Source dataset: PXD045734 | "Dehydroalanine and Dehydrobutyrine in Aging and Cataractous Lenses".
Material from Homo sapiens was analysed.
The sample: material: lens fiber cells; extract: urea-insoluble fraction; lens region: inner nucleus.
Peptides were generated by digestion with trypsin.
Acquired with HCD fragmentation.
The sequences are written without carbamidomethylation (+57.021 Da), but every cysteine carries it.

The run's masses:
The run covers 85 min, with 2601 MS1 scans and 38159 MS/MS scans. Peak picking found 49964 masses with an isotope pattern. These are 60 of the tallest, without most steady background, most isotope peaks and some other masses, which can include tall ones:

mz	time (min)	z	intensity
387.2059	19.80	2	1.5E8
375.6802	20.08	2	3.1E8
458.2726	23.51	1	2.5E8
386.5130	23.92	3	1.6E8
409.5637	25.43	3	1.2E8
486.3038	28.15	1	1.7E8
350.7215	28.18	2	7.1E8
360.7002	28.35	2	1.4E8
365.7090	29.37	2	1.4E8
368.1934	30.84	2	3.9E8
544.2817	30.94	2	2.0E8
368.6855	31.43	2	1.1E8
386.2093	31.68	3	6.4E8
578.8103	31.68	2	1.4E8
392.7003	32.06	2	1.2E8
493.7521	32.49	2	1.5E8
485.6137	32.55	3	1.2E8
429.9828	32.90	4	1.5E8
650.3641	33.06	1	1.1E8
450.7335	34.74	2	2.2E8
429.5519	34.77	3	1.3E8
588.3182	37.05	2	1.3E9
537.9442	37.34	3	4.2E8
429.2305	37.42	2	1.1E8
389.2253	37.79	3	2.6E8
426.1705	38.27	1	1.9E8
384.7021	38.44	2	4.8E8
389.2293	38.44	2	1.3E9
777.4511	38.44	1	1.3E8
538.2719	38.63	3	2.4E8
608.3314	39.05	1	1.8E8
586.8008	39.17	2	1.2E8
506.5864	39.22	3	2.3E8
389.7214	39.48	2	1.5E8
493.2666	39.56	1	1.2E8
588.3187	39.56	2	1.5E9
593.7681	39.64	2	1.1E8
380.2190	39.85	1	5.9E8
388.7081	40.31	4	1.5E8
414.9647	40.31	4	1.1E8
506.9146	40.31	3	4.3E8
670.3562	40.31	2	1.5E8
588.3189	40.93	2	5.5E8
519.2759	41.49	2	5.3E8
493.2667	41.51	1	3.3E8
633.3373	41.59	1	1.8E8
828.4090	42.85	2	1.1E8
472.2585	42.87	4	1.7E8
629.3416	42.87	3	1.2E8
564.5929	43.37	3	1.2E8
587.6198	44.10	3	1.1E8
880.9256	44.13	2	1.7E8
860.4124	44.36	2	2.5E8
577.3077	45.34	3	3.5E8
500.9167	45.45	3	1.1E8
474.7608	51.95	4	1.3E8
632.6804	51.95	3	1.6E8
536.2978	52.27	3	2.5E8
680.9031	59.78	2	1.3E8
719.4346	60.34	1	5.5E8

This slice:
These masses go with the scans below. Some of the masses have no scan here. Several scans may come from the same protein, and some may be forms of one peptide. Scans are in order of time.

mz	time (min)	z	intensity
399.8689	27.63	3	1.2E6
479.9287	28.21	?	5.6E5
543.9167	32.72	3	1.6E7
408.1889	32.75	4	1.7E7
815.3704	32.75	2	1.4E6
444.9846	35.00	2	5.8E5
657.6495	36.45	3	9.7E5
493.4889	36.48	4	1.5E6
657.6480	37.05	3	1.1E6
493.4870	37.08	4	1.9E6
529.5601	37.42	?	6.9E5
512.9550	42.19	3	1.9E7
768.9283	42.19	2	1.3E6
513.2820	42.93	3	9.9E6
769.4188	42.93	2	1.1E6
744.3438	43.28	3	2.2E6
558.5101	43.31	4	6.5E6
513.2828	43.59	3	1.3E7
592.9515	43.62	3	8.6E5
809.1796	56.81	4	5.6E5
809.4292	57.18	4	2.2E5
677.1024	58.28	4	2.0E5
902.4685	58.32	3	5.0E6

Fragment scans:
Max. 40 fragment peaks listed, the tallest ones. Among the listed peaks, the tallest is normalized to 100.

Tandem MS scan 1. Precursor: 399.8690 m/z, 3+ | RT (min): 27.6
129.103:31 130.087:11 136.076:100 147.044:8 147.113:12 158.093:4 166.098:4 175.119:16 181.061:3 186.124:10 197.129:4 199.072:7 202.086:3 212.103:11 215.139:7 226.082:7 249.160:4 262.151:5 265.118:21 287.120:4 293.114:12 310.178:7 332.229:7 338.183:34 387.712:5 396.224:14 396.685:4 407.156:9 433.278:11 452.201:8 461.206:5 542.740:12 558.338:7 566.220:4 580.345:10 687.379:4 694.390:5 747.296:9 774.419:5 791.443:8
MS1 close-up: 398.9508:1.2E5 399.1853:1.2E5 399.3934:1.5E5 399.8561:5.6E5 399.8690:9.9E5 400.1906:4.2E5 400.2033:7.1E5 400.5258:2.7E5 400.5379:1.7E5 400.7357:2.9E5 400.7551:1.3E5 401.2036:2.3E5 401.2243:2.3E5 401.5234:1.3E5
Candidate sequences:
1) YENPNFTGKK (prob. 99%)
Identified fragments:
136.076 Y immonium
129.103 y1-H2O
265.118 a2
396.224 y7²⁺
147.113 y1
293.114 b2
130.087 y1-NH3
433.278 y4
212.103 internal NP
186.124 internal GK
580.345 y5
407.156 b3
791.443 y7
332.229 y3
387.712 y7-NH3²⁺
694.390 y6
774.419 y7-NH3

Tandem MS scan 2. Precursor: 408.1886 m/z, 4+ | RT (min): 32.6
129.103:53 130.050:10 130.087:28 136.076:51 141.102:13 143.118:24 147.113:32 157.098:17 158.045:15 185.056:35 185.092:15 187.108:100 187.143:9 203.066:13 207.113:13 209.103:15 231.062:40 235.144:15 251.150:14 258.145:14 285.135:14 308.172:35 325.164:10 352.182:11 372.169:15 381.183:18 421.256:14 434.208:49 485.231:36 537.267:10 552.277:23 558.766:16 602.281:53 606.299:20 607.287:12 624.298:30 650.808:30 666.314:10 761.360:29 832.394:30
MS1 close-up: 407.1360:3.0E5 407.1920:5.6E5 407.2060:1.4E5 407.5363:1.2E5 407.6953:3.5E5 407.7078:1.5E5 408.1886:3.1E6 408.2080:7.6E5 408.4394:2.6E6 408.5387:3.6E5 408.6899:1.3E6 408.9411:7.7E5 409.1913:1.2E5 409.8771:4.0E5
Candidate sequences:
1) DDVPSFHAHGYQEK (prob. 99%)
Identified fragments:
129.103 y1-H2O
602.281 y10²⁺
136.076 Y immonium
434.208 y11³⁺
231.062 b2
485.231 y8²⁺
147.113 y1
624.298 y5
832.394 y7
650.808 y11²⁺
761.360 y6
130.087 y1-NH3
381.183 y6²⁺
157.098 internal PS-CO
558.766 y9²⁺
185.092 internal PS
372.169 internal SFH
209.103 internal HA
258.145 y2-H2O
285.135 internal FH
203.066 a2

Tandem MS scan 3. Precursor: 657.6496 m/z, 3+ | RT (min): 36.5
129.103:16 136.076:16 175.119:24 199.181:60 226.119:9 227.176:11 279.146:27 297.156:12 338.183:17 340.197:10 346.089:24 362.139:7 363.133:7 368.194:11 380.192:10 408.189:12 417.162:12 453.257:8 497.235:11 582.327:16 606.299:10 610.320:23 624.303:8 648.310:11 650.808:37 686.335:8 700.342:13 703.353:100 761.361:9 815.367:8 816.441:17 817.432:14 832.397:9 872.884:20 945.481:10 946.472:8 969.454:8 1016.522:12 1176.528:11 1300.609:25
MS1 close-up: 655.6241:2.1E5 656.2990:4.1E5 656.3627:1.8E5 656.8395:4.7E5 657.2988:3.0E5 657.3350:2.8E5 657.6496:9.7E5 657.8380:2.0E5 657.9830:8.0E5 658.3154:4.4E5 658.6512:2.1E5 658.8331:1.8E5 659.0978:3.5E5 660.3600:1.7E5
Compared with scan 2, the neutral mass is about 341.20 Da heavier. Shared peaks include that scan's y5, y6, y7 and y11²⁺.
Candidate sequences:
1) IIDDDVPSFHAHGYQEK (prob. 99%)
Identified fragments:
199.181 a2
650.808 y11²⁺
1300.609 y11
346.089 internal DDD
872.884 y15²⁺
136.076 Y immonium
129.103 y1-H2O
700.342 y12²⁺
408.189 y7-NH3²⁺
227.176 b2
761.361 y6
832.397 y7
624.303 y5
969.454 y8
815.367 y14²⁺

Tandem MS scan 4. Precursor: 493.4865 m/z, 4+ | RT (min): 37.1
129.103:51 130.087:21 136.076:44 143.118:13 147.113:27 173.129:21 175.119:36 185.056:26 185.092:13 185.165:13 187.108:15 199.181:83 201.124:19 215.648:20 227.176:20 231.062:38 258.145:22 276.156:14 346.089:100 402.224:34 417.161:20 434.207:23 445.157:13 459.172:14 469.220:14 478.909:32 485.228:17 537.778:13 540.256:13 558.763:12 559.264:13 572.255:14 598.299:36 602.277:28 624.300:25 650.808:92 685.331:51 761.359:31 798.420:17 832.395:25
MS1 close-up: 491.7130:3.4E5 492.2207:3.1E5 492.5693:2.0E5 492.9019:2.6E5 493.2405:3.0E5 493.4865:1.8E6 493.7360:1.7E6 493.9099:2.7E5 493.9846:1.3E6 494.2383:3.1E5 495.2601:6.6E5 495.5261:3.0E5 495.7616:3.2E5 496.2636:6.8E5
The same neutral mass as scan 3, in a different charge state. Shared peaks include scan 3's b2, y5, y6, y7 and y11²⁺.
Candidate sequences:
1) IIDDDVPSFHAHGYQEK (prob. 99%)
Identified fragments:
346.089 internal DDD
650.808 y11²⁺
199.181 a2
129.103 y1-H2O
136.076 Y immonium
231.062 internal DD
761.359 y6
602.277 y10²⁺
147.113 y1
624.300 y5
832.395 y7
434.207 y11³⁺
258.145 y2-H2O
130.087 y1-NH3
227.176 b2
485.228 y8²⁺
572.255 b5
459.172 internal IDDD
276.156 y2
469.220 internal PSFH
445.157 internal DDDV
559.264 y9²⁺ isotope
540.256 internal PSFHA
185.092 internal PS
558.763 y9²⁺

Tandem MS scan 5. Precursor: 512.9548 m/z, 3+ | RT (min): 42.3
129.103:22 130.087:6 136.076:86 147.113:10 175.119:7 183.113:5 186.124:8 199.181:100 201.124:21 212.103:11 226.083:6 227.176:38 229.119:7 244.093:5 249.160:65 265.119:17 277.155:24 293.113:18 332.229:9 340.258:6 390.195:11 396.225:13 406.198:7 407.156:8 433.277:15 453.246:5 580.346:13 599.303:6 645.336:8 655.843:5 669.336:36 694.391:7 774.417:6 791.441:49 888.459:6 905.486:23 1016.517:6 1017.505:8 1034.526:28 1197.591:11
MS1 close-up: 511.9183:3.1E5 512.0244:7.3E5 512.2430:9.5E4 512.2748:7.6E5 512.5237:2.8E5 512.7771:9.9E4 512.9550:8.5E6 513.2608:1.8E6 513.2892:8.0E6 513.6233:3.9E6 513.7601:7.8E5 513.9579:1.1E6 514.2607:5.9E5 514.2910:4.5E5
Compared with scan 1, the neutral mass is about 339.26 Da heavier. The peaks in common include scan 1's y1, y3, y4, y5, y6, y7 and y7²⁺.
Candidate sequences:
1) IILYENPNFTGKK (prob. 99%)
Identified fragments:
199.181 a2
136.076 Y immonium
249.160 internal LY-CO
791.441 y7
227.176 b2
1034.526 y9
277.155 internal LY
905.486 y8
129.103 y1-H2O
293.113 internal YE
265.119 internal YE-CO
433.277 y4
580.346 y5
396.225 y7²⁺
1197.591 y10
212.103 internal NP
147.113 y1
332.229 y3
645.336 internal PNFTGK
1017.505 y9-NH3
186.124 internal GK
407.156 internal YEN
406.198 internal LYE
694.391 y6
1016.517 y9-H2O
774.417 y7-NH3
226.083 internal EN-H2O
888.459 y8-NH3
599.303 y10²⁺
130.087 y1-NH3
340.258 b3
453.246 y8²⁺
244.093 internal EN
655.843 y11²⁺

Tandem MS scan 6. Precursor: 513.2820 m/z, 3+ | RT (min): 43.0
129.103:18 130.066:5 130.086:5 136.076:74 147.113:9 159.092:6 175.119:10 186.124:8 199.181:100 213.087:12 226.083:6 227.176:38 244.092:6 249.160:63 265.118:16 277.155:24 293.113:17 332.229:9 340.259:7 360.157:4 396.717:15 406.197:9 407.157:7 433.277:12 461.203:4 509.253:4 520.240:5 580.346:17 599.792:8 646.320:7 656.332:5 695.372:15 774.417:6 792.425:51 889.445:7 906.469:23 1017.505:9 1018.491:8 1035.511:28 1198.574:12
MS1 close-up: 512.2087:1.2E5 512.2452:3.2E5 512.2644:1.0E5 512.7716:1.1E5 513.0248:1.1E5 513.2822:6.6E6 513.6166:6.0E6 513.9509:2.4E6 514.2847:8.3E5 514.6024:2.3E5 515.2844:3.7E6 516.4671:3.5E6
Against scan 5, this peptide measures about 0.98 Da heavier. Shared peaks include scan 5's b2, b3, y1, y3, y4 and y5. Shifted by that mass, divided by the ion's charge: that scan's y6 to 695.372, y7 to 792.425, y7²⁺ to 396.717, y8 to 906.469, y9 to 1035.511.
Candidate sequences:
1) IILYENPN[Deamidated]FTGKK (prob. 99%)
Identified fragments:
199.181 a2
136.076 Y immonium
249.160 internal LY-CO
792.425 y7
227.176 b2
1035.511 y9
277.155 internal LY
906.469 y8
129.103 y1-H2O
580.346 y5
293.113 internal YE
265.118 internal YE-CO
396.717 y7²⁺
695.372 y6
433.277 y4
213.087 internal PN[Deamidated]
1198.574 y10
406.197 internal LYE
147.113 y1
332.229 y3
1017.505 y9-H2O
186.124 internal GK
599.792 y10²⁺
1018.491 y9-NH3
646.320 internal PN[Deamidated]FTGK
889.445 y8-NH3
340.259 b3
407.157 internal YEN
244.092 internal EN
774.417 y7-H2O
226.083 internal EN-H2O
656.332 y11²⁺
130.086 y1-NH3
520.240 internal LYEN
509.253 y9-H2O²⁺
360.157 internal PN[Deamidated]F
461.203 internal PN[Deamidated]FT

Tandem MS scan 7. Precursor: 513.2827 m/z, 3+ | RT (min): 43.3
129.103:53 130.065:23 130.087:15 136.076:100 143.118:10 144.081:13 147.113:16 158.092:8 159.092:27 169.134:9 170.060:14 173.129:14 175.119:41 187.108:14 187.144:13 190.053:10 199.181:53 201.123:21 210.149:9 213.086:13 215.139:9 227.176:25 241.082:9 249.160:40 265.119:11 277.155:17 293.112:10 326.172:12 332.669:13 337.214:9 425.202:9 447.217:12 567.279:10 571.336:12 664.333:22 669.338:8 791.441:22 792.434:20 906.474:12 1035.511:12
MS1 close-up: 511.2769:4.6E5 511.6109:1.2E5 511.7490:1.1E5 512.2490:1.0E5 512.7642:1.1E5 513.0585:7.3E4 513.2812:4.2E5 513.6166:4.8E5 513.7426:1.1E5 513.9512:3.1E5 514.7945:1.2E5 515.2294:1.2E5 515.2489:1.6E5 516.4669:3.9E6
Same precursor as scan 6 and at about the same time. A modification may sit on another residue here, which would move the fragments between the two sites. Shared peaks include that scan's b2, y1, y8 and y9.
Candidate sequences:
1) IILYEN[Deamidated]PNFTGKK (prob. 70%)
2) IILYENPN[Deamidated]FTGKK (prob. 20%)
Identified fragments (top candidate):
136.076 Y immonium
129.103 y1-H2O
199.181 a2
227.176 b2
791.441 y7
147.113 y1
130.087 y1-NH3
906.474 y8
1035.511 y9

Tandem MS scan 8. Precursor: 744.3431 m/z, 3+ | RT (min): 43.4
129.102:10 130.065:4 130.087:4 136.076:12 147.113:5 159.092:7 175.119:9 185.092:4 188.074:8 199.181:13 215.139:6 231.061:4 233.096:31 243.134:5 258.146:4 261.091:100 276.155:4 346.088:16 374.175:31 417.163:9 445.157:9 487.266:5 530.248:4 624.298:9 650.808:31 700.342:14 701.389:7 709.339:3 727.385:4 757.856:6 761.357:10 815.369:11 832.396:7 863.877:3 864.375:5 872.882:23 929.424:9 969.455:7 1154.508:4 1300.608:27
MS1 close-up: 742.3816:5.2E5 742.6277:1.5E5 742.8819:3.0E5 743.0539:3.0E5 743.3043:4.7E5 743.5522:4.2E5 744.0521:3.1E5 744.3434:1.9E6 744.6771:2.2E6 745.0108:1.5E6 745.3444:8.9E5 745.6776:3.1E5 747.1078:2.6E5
Against scan 3, this peptide measures about 260.08 Da heavier. The peaks in common include scan 3's y6, y7, y8, y11, y11²⁺, y12²⁺, y14²⁺ and y15²⁺.
Candidate sequences:
1) MEIIDDDVPSFHAHGYQEK (prob. 99%)
Identified fragments:
261.091 b2
233.096 a2
650.808 y11²⁺
374.175 b3
1300.608 y11
872.882 y15²⁺
346.088 internal DDD
700.342 y12²⁺
136.076 Y immonium
815.369 y14²⁺
761.357 y6
129.102 y1-H2O
624.298 y5
445.157 internal DDDV
929.424 y16²⁺
832.396 y7
969.455 y8
757.856 y13²⁺
215.139 internal EI-CO
864.375 y15-NH3²⁺
243.134 internal EI
147.113 y1
276.155 y2
258.146 y2-H2O
185.092 internal PS
231.061 internal DD
130.087 y1-NH3
863.877 y15-H2O²⁺

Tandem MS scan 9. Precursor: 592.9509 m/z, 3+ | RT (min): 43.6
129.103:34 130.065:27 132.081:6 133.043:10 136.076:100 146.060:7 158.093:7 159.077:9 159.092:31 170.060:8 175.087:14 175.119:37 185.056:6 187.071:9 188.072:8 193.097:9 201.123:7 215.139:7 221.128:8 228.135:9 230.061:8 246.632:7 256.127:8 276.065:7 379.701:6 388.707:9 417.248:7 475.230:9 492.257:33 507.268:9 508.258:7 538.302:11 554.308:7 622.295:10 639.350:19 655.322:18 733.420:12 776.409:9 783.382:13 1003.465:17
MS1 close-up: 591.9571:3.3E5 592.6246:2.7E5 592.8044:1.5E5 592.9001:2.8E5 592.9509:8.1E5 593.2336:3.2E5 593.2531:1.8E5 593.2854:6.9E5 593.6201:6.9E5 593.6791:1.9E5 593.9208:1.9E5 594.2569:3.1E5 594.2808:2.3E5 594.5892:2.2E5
Candidate sequences:
1) VQSGTW[Oxidation]VGYQYPGYR (prob. 35%)
Identified fragments:
136.076 Y immonium
175.119 y1
492.257 y4
159.092 W immonium
655.322 y5
1003.465 y8
783.382 y6
475.230 y4-NH3
228.135 b2
159.077 internal GT
158.093 y1-NH3
246.632 y4²⁺

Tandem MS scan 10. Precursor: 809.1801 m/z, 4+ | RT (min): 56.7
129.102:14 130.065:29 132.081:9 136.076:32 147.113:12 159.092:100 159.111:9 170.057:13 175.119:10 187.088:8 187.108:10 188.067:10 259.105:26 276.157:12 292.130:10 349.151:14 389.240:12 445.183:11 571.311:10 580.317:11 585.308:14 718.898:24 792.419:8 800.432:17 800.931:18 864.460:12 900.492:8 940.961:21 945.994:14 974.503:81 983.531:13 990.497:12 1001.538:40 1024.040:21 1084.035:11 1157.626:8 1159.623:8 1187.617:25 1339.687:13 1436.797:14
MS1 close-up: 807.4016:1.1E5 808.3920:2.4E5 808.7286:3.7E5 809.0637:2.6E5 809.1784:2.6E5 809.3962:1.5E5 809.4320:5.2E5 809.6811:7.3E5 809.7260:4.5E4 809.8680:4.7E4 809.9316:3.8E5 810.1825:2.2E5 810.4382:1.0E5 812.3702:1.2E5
Candidate sequences:
1) VSSVRVQSGTWVGYQYPGYRGLQYLLEK (prob. 90%)
Identified fragments:
159.092 W immonium
974.503 y16²⁺
1001.538 b10
136.076 Y immonium
1187.617 b11
718.898 y12²⁺
1024.040 y17²⁺
800.931 y13²⁺ isotope
800.432 y13²⁺
945.994 y15²⁺
349.151 internal GYQ
129.102 y1-H2O
1436.797 y12
585.308 b11-H2O²⁺
983.531 b10-H2O
147.113 y1
276.157 y2
389.240 y3
864.460 y14²⁺
292.130 internal YQ
187.108 b2
159.111 a2
900.492 b9
1159.623 a11

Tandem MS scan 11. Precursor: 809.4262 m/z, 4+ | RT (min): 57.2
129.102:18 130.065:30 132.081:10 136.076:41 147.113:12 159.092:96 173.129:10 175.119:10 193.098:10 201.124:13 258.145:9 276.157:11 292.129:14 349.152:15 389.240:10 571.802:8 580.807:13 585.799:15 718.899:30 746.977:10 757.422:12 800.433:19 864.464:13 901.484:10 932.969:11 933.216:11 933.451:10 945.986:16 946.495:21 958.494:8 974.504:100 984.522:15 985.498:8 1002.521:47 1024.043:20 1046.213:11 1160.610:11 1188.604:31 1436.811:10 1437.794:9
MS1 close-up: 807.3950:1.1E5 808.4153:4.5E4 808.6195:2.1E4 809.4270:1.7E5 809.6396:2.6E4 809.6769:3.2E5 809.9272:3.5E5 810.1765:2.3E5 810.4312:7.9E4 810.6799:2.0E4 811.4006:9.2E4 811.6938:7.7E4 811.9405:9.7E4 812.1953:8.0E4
Against scan 10, the neutral mass is about 0.98 Da heavier. Shared peaks include scan 10's y3, y12, y12²⁺, y13²⁺, y14²⁺, y15²⁺, y16²⁺ and y17²⁺. Moved by the same mass: that scan's b9 to 901.484, b10 to 1002.521, b11 to 1188.604.
Candidate sequences:
1) VSSVRVQ[Deamidated]SGTWVGYQYPGYRGLQYLLEK (prob. 80%)
Identified fragments:
974.504 y16²⁺
159.092 W immonium
1002.521 b10
136.076 Y immonium
1188.604 b11
718.899 y12²⁺
946.495 y15²⁺ isotope
1024.043 y17²⁺
800.433 y13²⁺
129.102 y1-H2O
945.986 y15²⁺
585.799 b11-H2O²⁺
984.522 b10-H2O
349.152 internal GYQ
292.129 internal YQ
864.464 y14²⁺
147.113 y1
757.422 b7
1160.610 a11
276.157 y2
1436.811 y12
901.484 b9
389.240 y3
258.145 y2-H2O
985.498 b10-NH3

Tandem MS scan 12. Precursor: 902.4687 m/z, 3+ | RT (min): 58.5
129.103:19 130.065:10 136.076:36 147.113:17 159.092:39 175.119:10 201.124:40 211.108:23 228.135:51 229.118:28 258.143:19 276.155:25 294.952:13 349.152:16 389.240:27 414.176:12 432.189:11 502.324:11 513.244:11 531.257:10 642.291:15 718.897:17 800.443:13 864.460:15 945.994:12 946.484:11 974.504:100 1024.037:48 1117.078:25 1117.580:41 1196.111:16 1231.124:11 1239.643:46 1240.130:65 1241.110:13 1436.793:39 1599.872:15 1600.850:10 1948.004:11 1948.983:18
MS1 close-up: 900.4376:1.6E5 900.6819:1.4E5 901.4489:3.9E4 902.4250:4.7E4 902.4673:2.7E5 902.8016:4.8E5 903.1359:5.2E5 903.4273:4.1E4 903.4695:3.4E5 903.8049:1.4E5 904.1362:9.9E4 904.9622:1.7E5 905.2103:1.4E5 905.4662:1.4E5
Against scan 10, the neutral mass is about 528.31 Da lighter. Shared peaks include scan 10's y2, y3, y12, y12²⁺, y14²⁺, y15²⁺, y16²⁺ and y17²⁺.
Candidate sequences:
1) VQSGTWVGYQYPGYRGLQYLLEK (prob. 99%)
Identified fragments:
974.504 y16²⁺
228.135 b2
1024.037 y17²⁺
1117.580 y18²⁺ isotope
159.092 W immonium
1436.793 y12
136.076 Y immonium
389.240 y3
276.155 y2
1117.078 y18²⁺
211.108 b2-NH3
129.103 y1-H2O
258.143 y2-H2O
718.897 y12²⁺
147.113 y1
349.152 internal GYQ
1196.111 y20²⁺
642.291 b6-NH3
864.460 y14²⁺
945.994 y15²⁺
1231.124 y21-NH3²⁺
502.324 y4
1948.004 y16
432.189 internal SGTW

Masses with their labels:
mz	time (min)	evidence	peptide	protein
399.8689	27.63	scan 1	YENPNFTGKK	CRYBB2
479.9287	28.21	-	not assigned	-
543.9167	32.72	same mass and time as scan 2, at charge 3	DDVPSFHAHGYQEK	CRYBB2
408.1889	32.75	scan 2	DDVPSFHAHGYQEK	CRYBB2
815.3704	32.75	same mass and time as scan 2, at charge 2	DDVPSFHAHGYQEK	CRYBB2
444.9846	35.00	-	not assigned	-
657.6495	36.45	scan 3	IIDDDVPSFHAHGYQEK	CRYBB2
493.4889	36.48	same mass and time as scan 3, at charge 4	IIDDDVPSFHAHGYQEK	CRYBB2
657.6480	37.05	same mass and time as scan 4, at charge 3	IIDDDVPSFHAHGYQEK	CRYBB2
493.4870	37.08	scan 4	IIDDDVPSFHAHGYQEK	CRYBB2
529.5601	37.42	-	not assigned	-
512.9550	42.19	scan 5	IILYENPNFTGKK	CRYBB2
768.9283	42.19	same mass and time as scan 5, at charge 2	IILYENPNFTGKK	CRYBB2
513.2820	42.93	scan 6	IILYENPN[Deamidated]FTGKK	CRYBB2
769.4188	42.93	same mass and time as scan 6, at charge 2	IILYENPN[Deamidated]FTGKK	CRYBB2
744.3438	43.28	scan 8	MEIIDDDVPSFHAHGYQEK	CRYBB2
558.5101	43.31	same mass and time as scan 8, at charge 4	MEIIDDDVPSFHAHGYQEK	CRYBB2
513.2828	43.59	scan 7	IILYEN[Deamidated]PNFTGKK (site uncertain)	CRYBB2
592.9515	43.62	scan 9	VQSGTW[Oxidation]VGYQYPGYR (only a guess)	CRYBB2, if the peptide is right
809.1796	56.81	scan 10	VSSVRVQSGTWVGYQYPGYRGLQYLLEK	CRYBB2
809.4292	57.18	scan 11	VSSVRVQ[Deamidated]SGTWVGYQYPGYRGLQYLLEK (uncertain)	CRYBB2, if the peptide is right
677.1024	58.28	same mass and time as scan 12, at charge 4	VQSGTWVGYQYPGYRGLQYLLEK	CRYBB2
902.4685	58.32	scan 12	VQSGTWVGYQYPGYRGLQYLLEK	CRYBB2

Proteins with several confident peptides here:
- Scans 1, 2, 3, 4, 5, 6, 7, 8, 10 and 12: 7 peptides of Beta-crystallin B2 (CRYBB2, P43320). These scans cover residues 109-168 of its 205 residues. Scans 9 and 11 may belong here too.